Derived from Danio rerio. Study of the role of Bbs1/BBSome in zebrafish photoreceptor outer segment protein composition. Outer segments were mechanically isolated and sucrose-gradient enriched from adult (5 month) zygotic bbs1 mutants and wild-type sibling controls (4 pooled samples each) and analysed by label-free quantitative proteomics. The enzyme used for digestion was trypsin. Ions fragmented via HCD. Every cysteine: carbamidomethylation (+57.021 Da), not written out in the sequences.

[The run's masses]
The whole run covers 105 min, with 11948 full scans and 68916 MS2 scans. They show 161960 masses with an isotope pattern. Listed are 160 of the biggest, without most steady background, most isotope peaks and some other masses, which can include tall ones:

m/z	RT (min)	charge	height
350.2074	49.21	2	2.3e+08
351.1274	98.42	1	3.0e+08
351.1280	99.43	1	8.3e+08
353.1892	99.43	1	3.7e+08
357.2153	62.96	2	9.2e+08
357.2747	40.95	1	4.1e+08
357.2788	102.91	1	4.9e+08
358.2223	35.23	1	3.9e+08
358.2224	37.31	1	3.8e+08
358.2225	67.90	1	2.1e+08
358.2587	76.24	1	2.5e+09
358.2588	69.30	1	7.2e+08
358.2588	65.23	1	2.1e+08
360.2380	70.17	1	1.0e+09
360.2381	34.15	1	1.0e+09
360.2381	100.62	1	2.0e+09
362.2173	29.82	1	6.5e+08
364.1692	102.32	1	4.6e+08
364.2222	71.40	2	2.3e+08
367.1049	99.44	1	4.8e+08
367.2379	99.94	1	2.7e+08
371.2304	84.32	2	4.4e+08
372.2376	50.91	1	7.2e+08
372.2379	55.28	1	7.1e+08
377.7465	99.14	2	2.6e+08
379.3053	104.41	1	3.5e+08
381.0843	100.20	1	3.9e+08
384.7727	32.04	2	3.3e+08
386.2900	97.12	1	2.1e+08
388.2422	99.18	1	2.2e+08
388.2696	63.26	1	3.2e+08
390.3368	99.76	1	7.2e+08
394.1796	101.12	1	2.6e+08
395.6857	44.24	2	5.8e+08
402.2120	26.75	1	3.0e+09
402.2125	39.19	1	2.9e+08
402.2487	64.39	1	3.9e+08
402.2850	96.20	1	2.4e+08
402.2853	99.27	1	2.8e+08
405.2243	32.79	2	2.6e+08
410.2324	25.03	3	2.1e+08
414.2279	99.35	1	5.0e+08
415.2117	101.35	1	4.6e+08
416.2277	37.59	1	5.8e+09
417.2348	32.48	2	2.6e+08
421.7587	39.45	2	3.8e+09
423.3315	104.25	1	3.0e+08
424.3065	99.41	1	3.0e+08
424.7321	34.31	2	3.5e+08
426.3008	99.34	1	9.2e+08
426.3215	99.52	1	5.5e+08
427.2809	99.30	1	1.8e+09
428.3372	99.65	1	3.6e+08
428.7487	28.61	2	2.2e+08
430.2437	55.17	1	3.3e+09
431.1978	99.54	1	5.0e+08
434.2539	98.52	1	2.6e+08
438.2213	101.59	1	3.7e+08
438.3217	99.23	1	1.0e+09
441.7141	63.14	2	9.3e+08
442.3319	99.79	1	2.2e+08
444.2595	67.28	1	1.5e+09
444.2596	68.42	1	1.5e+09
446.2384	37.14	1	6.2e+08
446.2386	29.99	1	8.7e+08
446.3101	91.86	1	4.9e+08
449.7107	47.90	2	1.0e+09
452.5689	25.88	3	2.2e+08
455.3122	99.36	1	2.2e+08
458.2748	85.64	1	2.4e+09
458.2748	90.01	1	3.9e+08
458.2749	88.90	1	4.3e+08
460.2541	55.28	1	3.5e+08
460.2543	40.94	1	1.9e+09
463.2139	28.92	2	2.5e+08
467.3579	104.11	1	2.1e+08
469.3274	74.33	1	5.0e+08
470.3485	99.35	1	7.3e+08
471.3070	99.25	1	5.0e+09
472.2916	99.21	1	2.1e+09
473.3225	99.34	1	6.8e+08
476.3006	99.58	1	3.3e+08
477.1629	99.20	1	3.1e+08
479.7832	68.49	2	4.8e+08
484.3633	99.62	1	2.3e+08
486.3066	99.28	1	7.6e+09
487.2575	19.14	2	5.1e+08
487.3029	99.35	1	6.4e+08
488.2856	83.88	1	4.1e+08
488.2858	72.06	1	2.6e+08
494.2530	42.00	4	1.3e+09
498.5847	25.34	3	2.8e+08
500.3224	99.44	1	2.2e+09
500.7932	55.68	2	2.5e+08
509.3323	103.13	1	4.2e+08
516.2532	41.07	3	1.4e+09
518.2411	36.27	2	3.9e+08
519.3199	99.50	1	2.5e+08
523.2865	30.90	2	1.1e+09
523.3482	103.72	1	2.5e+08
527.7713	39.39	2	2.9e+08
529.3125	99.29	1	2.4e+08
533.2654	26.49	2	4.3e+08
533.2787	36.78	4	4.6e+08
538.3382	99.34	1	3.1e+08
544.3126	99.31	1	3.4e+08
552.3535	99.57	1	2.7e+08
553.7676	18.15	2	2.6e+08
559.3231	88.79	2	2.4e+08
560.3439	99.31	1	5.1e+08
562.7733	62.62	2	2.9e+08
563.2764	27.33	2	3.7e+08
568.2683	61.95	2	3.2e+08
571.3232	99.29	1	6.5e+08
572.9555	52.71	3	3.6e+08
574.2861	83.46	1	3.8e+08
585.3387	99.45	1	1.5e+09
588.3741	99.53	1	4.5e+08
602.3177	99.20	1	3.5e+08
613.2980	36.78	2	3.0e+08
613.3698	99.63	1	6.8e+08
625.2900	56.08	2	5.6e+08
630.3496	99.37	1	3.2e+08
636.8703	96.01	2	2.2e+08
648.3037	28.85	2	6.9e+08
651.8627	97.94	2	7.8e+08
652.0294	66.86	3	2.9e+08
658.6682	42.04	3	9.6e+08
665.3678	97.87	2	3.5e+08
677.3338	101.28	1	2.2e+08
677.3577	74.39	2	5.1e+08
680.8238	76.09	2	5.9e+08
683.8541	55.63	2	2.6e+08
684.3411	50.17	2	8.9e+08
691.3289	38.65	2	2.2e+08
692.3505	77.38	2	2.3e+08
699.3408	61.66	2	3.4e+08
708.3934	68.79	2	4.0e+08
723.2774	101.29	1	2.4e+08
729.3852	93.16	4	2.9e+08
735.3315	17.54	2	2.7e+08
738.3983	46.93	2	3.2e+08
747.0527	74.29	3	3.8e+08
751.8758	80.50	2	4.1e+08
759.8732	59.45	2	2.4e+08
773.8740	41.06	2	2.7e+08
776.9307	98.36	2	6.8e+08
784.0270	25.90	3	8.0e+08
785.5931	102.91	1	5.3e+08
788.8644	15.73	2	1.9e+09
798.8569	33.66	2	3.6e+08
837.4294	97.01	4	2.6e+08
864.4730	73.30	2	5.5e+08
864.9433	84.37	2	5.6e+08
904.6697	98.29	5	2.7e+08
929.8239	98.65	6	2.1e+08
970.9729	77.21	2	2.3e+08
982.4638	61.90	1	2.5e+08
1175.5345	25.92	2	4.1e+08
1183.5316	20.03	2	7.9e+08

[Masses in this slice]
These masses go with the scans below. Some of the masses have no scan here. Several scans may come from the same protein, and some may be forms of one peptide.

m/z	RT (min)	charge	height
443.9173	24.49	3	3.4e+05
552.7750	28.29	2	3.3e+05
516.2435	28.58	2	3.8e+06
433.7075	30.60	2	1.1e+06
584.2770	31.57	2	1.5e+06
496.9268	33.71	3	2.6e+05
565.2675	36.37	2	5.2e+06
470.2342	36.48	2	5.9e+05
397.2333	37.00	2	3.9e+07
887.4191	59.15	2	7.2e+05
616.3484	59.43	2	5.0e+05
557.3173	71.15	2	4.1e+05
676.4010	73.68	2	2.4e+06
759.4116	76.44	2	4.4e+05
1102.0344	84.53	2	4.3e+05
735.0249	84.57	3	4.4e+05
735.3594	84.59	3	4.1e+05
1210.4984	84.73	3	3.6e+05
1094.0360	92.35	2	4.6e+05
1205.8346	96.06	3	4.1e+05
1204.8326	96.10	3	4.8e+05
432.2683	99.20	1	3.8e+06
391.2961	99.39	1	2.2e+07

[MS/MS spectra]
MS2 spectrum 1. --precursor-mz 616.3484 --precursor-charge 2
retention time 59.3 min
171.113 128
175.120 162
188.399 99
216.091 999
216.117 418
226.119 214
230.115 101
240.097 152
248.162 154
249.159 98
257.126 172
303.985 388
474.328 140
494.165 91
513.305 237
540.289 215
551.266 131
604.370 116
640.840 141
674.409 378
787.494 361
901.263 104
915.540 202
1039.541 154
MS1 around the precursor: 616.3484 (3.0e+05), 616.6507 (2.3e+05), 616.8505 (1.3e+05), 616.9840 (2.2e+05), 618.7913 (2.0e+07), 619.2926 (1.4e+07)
Proposed peptides: {"TSQQIAELITK": "strong, 95%"}
Protein: Large ribosomal subunit protein mL43 (mrpl43, Q6DH43)
Identified fragments: 248.162 y2, 474.328 y4, 513.305 y9-H2O++, 674.409 y6, 787.494 y7, 915.540 y8

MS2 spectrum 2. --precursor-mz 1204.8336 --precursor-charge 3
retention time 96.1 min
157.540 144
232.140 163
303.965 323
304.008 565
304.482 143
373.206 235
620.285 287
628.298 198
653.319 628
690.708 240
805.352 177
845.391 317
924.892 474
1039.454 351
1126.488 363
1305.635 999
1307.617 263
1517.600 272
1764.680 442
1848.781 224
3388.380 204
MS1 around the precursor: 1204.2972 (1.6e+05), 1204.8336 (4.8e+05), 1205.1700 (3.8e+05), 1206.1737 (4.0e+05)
Proposed peptides: {"YATHFPQPGDEGYDDAPSFEDFSSFMDNNPSK": "weak, 60%", "another sequence or form": "weak, 40%"}
Protein: Solute carrier family 35 member G2b (slc35g2b, Q5BLI7), if the peptide is right
Identified fragments: 620.285 b5, 805.352 y7, 845.391 b7, 924.892 y16++, 1039.454 y9, 1126.488 y10, 1517.600 y13, 1848.781 y16

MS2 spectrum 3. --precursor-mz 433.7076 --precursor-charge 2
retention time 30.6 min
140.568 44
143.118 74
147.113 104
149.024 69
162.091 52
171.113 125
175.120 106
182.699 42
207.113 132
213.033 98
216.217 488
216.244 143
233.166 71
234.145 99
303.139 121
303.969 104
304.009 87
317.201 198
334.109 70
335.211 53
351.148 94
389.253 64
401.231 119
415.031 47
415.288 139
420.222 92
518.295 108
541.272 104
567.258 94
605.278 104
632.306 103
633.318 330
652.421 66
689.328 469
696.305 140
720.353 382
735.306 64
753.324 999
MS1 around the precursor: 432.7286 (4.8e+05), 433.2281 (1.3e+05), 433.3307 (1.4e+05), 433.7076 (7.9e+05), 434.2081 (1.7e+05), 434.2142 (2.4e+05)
Proposed peptides: {"LGEM(ox)WSK": "very strong, 99%"}
Protein: High mobility group protein B2 (hmgb2a, A0A8M1N808)
Identified fragments: 143.118 a2, 147.113 y1, 171.113 b2, 234.145 y2, 334.109 int GEM(ox), 420.222 y3, 567.258 y4, 632.306 y5-CH4SO, 689.328 y6-CH4SO, 696.305 y5, 735.306 y6-H2O, 753.324 y6

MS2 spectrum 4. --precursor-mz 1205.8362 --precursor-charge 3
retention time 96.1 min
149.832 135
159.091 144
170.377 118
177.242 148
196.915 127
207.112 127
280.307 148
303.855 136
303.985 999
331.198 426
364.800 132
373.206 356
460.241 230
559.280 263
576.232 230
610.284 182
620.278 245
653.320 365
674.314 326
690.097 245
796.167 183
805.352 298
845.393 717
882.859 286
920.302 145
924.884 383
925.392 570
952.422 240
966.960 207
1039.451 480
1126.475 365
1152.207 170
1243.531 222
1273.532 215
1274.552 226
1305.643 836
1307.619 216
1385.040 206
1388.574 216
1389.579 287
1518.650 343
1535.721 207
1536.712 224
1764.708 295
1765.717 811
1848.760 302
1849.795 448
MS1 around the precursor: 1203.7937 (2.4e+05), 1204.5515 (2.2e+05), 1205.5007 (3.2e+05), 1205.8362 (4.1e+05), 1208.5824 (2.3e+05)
Proposed peptides: {"YATHFPQPGDEGYDDAPSFEDFSSFMDNNPSK with an M+3 precursor": "strong, 90%"}
Protein: Solute carrier family 35 member G2b (slc35g2b, Q5BLI7)
Identified fragments: 207.112 a2, 331.198 y3, 559.280 y5, 576.232 int PSFED, 620.278 b5, 674.314 y6, 805.352 y7, 845.393 b7, 882.859 b16++, 924.884 y16++, 925.392 y16++ M+1, 952.422 y8, 1039.451 y9, 1126.475 y10, 1243.531 b11, 1273.532 y11, 1388.574 y12, 1389.579 y12 M+1, 1764.708 b16, 1765.717 b16 M+1, 1848.760 y16

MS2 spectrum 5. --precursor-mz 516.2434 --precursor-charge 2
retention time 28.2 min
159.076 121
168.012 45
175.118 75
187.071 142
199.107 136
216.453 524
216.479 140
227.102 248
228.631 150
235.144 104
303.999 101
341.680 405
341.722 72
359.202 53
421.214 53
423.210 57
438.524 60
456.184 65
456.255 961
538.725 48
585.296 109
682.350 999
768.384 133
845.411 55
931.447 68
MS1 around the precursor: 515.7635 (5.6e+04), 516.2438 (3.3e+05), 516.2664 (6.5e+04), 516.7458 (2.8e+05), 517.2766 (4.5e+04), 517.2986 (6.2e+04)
Proposed peptides: {"DAYPEPPSR": "very strong, 99%"}
Protein: NADH dehydrogenase [ubiquinone] 1 beta subcomplex subunit 10 (ndufb10, Q6PC16)
Identified fragments: 159.076 a2, 175.118 y1, 187.071 b2, 199.107 int PE-CO, 227.102 int PE, 228.631 y4++, 341.680 y6++, 359.202 y3, 423.210 y7++, 456.255 y4, 585.296 y5, 682.350 y6, 845.411 y7

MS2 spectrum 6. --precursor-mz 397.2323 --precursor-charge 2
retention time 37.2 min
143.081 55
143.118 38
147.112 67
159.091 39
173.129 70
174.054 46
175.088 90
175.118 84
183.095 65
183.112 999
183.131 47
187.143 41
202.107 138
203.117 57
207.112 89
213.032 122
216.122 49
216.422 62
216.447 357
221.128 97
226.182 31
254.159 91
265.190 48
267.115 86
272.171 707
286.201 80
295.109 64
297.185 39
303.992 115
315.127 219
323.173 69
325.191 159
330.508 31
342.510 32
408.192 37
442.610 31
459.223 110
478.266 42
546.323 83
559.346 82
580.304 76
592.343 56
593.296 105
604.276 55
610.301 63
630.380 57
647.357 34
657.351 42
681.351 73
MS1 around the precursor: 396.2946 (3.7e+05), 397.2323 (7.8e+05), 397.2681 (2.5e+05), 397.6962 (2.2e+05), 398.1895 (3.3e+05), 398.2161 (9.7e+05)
Proposed peptides: none found

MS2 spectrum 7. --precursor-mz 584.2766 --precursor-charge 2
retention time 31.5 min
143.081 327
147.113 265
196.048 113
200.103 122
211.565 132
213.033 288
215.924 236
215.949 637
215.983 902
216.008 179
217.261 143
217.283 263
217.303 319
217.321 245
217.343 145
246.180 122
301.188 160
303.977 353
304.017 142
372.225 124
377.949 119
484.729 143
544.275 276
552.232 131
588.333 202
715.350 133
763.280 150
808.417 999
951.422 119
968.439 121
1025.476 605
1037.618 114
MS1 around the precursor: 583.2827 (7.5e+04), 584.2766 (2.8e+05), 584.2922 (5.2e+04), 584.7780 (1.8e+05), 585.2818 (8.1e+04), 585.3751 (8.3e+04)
Proposed peptides: {"AAGCGYENVVK": "very strong, 99%"}
Protein: 2-iminobutanoate/2-iminopropanoate deaminase (rida, Q6AXL2)
Identified fragments: 143.081 b2, 147.113 y1, 200.103 b3, 246.180 y2, 484.729 y8++, 588.333 y5, 808.417 y7, 951.422 y8-NH3, 968.439 y8, 1025.476 y9

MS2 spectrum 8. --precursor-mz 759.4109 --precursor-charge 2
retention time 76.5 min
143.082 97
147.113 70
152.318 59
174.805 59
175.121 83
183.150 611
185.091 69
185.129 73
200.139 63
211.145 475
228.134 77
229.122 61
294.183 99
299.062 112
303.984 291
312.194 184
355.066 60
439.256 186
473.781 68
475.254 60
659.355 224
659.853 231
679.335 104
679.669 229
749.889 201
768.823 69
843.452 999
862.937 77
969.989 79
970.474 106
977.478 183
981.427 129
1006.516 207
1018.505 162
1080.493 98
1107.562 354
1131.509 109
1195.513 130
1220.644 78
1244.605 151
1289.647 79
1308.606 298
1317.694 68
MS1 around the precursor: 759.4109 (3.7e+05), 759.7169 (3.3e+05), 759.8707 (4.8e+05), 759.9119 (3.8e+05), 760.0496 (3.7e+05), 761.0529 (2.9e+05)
Proposed peptides: {"LSPITYPQGLAMAR": "strong, 90%"}
Protein: small monomeric GTPase (rac3b, A9JRY8)
Identified fragments: 175.121 y1, 294.183 int PIT-H2O, 312.194 int PIT, 475.254 int PITY, 659.355 y12++, 659.853 y12++ M+1, 843.452 y8, 1006.516 y9, 1107.562 y10, 1220.644 y11, 1317.694 y12
Looks chimeric with: PIIDVENM(ox)TDLDK/2 at m/z 759.87, with 147.113 y1, 211.145 b2, 439.256 b4, 981.427 y8, 1080.493 y9, 1195.513 y10, 1308.606 y11

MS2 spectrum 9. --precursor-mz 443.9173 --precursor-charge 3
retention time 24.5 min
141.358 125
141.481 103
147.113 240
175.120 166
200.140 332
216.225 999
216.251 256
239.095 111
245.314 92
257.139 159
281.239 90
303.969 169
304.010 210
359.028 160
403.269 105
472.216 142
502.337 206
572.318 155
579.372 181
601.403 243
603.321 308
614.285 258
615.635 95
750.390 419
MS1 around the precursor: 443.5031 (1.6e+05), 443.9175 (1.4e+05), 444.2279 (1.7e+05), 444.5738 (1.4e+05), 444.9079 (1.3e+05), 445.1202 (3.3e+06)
Proposed peptides: unidentified

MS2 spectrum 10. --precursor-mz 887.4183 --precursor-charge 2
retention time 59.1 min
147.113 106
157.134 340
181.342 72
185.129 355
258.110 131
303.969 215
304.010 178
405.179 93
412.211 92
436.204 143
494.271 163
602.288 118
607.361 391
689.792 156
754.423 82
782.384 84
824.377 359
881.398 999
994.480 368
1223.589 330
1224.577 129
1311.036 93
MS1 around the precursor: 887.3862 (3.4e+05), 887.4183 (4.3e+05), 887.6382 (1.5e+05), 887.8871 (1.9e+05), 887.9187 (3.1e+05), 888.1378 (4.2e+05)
Proposed peptides: {"STSFQTQLGPSGFDSSK": "strong, 90%"}
Protein: BTB (POZ) domain-containing 17a (btbd17a, A0A0R4IV61)
Identified fragments: 147.113 y1, 258.110 b3-H2O, 405.179 b4-H2O, 436.204 y4, 824.377 y8, 881.398 y9, 994.480 y10, 1223.589 y12

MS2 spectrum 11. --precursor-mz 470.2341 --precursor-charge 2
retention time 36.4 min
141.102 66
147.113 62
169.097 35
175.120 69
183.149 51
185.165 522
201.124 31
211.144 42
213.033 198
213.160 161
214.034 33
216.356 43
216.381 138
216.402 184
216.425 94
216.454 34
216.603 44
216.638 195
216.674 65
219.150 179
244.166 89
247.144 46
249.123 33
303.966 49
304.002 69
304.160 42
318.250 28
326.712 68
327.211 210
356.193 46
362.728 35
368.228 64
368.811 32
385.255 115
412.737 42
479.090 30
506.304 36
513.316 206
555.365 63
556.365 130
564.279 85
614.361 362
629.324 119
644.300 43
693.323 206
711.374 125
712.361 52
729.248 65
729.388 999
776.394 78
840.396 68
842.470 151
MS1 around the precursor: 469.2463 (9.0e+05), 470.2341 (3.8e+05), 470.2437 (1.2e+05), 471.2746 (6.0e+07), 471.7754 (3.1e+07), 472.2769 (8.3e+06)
Proposed peptides: {"VFEEM(ox)LR": "moderate, 65%", "another sequence or form": "very weak, 35%"}
Protein: BTB (POZ) domain-containing 17a (btbd17a, A0A0R4IV61), if the peptide is right
Identified fragments: 175.120 y1, 219.150 a2, 247.144 b2, 564.279 y4, 629.324 y5-CH4SO, 693.323 y5, 776.394 y6-CH4SO, 840.396 y6

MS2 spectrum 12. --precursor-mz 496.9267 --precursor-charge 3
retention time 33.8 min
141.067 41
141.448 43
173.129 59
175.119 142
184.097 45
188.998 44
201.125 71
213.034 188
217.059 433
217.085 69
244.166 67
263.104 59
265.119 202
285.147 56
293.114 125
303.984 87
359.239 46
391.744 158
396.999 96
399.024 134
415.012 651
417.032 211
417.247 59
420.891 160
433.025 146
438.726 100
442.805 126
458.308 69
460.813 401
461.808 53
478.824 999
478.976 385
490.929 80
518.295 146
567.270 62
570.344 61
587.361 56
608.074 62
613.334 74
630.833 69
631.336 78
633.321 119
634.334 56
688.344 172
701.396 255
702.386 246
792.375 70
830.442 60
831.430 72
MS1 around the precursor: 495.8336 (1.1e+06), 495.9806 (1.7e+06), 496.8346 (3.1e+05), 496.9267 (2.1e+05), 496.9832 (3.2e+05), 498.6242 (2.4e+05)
Proposed peptides: {"LDLRDDKDTIER": "strong, 90%"}
Protein: small monomeric GTPase (rac3b, A9JRY8)
Identified fragments: 175.119 y1, 201.125 a2, 417.247 y3, 420.891 y10+++, 438.726 y7++, 490.929 p-H2O+++, 518.295 y4, 613.334 b5, 630.833 y10++, 631.336 y10++ M+1, 633.321 y5, 688.344 y11++

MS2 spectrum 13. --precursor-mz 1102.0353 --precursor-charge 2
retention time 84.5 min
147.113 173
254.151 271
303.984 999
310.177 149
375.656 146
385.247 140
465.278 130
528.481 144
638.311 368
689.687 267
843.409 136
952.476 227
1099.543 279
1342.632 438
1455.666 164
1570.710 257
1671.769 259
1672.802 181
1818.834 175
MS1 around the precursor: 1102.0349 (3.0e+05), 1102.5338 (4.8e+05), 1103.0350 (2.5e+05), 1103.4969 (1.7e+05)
Proposed peptides: {"ATVLM(ox)TDINEFNTVNDVYK": "very strong, 99%"}
Protein: 2-iminobutanoate/2-iminopropanoate deaminase (rida, Q6AXL2)
Identified fragments: 147.113 y1, 254.151 b3-H2O, 310.177 y2, 385.247 b4, 638.311 y5, 952.476 y8, 1099.543 y9, 1342.632 y11, 1671.769 y14, 1818.834 y15

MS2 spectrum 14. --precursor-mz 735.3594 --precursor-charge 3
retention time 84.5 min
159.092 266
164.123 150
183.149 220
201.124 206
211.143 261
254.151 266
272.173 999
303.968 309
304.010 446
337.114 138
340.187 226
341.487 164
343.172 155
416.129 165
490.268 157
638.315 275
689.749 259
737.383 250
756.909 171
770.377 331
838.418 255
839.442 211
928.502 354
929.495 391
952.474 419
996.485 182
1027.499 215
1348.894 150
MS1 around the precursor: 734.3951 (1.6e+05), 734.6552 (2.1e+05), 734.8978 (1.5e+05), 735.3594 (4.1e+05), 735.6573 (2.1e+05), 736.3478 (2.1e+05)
Proposed peptides: {"ATVLM(ox)TDINEFNTVNDVYK with an M+1 precursor": "weak, 60%", "another sequence or form": "weak, 40%"}
Protein: 2-iminobutanoate/2-iminopropanoate deaminase (rida, Q6AXL2), if the peptide is right
Identified fragments: 254.151 b3-H2O, 638.315 y5, 737.383 y6, 838.418 y7, 952.474 y8

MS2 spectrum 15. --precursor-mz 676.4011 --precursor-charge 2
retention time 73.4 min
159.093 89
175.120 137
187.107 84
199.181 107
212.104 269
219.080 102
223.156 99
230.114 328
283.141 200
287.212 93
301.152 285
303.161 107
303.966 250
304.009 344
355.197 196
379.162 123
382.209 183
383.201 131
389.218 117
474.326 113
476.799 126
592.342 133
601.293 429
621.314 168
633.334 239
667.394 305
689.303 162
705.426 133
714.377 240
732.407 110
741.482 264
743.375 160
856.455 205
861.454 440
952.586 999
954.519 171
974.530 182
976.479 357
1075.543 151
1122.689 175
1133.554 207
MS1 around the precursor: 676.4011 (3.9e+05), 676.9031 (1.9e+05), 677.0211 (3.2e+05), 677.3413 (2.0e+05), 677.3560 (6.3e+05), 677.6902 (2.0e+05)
Proposed peptides: {"QTAVPNPAVLITK": "strong, 90%"}
Protein: NADH dehydrogenase [ubiquinone] 1 beta subcomplex subunit 10 (ndufb10, Q6PC16)
Identified fragments: 212.104 b2-H2O, 230.114 b2, 283.141 b3-H2O, 301.152 b3, 382.209 b4-H2O, 474.326 y4, 476.799 y9++, 592.342 int PNPAVL, 667.394 p-H2O++, 741.482 y7, 861.454 b9-NH3, 952.586 y9, 974.530 b10-NH3, 1122.689 y11

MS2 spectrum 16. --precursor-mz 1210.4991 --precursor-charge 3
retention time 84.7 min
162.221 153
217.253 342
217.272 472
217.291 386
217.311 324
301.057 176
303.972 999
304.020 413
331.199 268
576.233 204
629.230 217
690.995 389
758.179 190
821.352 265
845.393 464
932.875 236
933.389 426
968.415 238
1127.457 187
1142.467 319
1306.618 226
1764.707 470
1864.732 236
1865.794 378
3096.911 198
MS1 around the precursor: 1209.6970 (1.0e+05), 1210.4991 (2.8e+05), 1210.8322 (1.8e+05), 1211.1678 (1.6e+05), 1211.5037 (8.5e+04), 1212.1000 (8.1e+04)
Proposed peptides: {"YATHFPQPGDEGYDDAPSFEDFSSFM(ox)DNNPSK with an M+1 precursor": "weak, 60%", "another sequence or form": "weak, 40%"}
Protein: Solute carrier family 35 member G2b (slc35g2b, Q5BLI7), if the peptide is right
Identified fragments: 331.199 y3, 576.233 int PSFED, 821.352 y7, 845.393 b7, 932.875 y16++, 968.415 y8, 1142.467 y10, 1764.707 b16

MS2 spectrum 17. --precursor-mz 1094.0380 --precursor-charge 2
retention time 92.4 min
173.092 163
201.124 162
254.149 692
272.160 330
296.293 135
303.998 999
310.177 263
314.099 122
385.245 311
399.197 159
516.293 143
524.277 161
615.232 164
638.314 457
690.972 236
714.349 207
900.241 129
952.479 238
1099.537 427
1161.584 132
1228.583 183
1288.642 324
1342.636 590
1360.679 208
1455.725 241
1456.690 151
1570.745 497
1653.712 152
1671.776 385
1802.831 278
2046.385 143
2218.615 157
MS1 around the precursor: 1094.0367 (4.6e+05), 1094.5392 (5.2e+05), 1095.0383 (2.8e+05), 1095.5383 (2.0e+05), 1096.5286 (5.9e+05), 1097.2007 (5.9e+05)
Relative to scan 13, this peptide measures about 15.99 Da lighter. Recurring here: scan 13's b4, y2, y5, y8, y9, y11 and y14. Moved by the same mass: scan 13's y15 to 1802.831.
Proposed peptides: {"ATVLMTDINEFNTVNDVYK": "very strong, 99%"}
Protein: 2-iminobutanoate/2-iminopropanoate deaminase (rida, Q6AXL2)
Identified fragments: 173.092 b2, 201.124 int TV, 254.149 b3-H2O, 272.160 b3, 310.177 y2, 385.245 b4, 516.293 b5, 524.277 y4, 638.314 y5, 714.349 b7-H2O, 952.479 y8, 1099.537 y9, 1228.583 y10, 1342.636 y11, 1455.725 y12, 1570.745 y13, 1671.776 y14, 1802.831 y15

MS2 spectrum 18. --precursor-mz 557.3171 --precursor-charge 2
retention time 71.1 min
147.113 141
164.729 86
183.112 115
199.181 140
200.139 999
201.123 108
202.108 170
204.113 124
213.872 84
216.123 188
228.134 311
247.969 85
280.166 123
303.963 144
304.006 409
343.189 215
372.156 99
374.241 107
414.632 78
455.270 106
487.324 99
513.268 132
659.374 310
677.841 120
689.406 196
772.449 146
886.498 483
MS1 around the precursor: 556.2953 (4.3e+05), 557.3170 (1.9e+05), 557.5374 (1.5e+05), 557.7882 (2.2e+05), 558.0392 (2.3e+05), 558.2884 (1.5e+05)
Proposed peptides: {"NINIGDINIK": "very strong, 99%"}
Protein: AP-3 complex subunit sigma-2 (ap3s2, Q6DGS0)
Identified fragments: 147.113 y1, 200.139 a2, 228.134 b2, 374.241 y3, 487.324 y4, 659.374 y6, 772.449 y7, 886.498 y8

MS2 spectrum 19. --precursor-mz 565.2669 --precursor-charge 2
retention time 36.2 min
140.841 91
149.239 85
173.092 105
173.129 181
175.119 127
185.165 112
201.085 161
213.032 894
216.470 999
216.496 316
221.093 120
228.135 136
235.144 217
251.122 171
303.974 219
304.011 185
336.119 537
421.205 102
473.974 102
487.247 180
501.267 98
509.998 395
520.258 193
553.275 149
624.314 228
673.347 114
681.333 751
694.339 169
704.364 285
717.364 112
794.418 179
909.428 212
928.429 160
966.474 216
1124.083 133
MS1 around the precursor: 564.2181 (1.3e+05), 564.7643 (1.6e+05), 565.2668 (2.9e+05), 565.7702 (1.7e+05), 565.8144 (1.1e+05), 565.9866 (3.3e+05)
Proposed peptides: {"YGDLGAYGSAR": "very strong, 99%"}
Protein: NADH dehydrogenase [ubiquinone] 1 beta subcomplex subunit 10 (ndufb10, Q6PC16)
Identified fragments: 175.119 y1, 221.093 b2, 336.119 b3, 553.275 y5, 624.314 y6, 681.333 y7, 794.418 y8, 966.474 y10

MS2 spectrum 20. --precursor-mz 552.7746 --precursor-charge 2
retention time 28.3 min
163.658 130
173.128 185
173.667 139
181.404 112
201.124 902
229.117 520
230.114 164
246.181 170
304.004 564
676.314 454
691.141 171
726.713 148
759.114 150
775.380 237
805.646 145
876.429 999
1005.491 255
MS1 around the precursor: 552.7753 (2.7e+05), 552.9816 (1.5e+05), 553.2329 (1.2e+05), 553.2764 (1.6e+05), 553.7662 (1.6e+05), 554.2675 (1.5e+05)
Proposed peptides: {"VETVDADEVK": "very strong, 99%"}
Protein: BTB (POZ) domain-containing 17a (btbd17a, A0A0R4IV61)
Identified fragments: 201.124 a2, 229.117 b2, 246.181 y2, 676.314 y6, 775.380 y7, 876.429 y8

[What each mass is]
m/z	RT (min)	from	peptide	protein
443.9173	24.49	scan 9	unknown	-
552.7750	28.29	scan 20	VETVDADEVK	btbd17a
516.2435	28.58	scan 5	DAYPEPPSR	ndufb10
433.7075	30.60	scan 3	LGEM(ox)WSK	hmgb2a
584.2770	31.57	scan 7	AAGCGYENVVK	rida
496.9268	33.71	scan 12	LDLRDDKDTIER	rac3b
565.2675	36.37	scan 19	YGDLGAYGSAR	ndufb10
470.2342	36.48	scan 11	VFEEM(ox)LR (uncertain)	btbd17a, if the peptide is right
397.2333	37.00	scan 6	unknown	-
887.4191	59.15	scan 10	STSFQTQLGPSGFDSSK	btbd17a
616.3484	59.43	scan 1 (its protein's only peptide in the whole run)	TSQQIAELITK	mrpl43 (rests on one peptide)
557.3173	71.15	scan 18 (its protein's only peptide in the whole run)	NINIGDINIK	ap3s2 (rests on one peptide)
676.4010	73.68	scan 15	QTAVPNPAVLITK	ndufb10
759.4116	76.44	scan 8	LSPITYPQGLAMAR	rac3b
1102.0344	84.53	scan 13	ATVLM(ox)TDINEFNTVNDVYK	rida
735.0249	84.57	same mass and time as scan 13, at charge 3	ATVLM(ox)TDINEFNTVNDVYK	rida
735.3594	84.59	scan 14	ATVLM(ox)TDINEFNTVNDVYK with an M+1 precursor (uncertain)	rida, if the peptide is right
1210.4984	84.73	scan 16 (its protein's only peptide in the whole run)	YATHFPQPGDEGYDDAPSFEDFSSFM(ox)DNNPSK with an M+1 precursor (uncertain)	slc35g2b, if the peptide is right (rests on one peptide)
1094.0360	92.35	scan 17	ATVLMTDINEFNTVNDVYK	rida
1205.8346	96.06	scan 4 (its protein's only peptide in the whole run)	YATHFPQPGDEGYDDAPSFEDFSSFMDNNPSK with an M+3 precursor	slc35g2b (rests on one peptide)
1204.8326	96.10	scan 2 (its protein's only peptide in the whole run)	YATHFPQPGDEGYDDAPSFEDFSSFMDNNPSK (uncertain)	slc35g2b, if the peptide is right (rests on one peptide)
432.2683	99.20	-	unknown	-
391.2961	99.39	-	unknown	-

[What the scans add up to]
- Scans 5, 15 and 19: 3 peptides of NADH dehydrogenase [ubiquinone] 1 beta subcomplex subunit 10 (ndufb10, Q6PC16). These scans cover residues 8-16, 23-35 and 143-153 of its 170 residues.
- Scans 7, 13 and 17: 2 peptides of 2-iminobutanoate/2-iminopropanoate deaminase (rida, Q6AXL2). These scans cover residues 67-96 of its 135 residues. Scan 14 may belong here too.
- Scans 8 and 12: 2 peptides of small monomeric GTPase (rac3b, A9JRY8). These scans cover residues 117-128 and 134-147 of its 192 residues.
- Scans 10 and 20: 2 peptides of BTB (POZ) domain-containing 17a (btbd17a, A0A0R4IV61). These scans cover residues 71-80 and 342-358 of its 486 residues. Scan 11 may belong here too.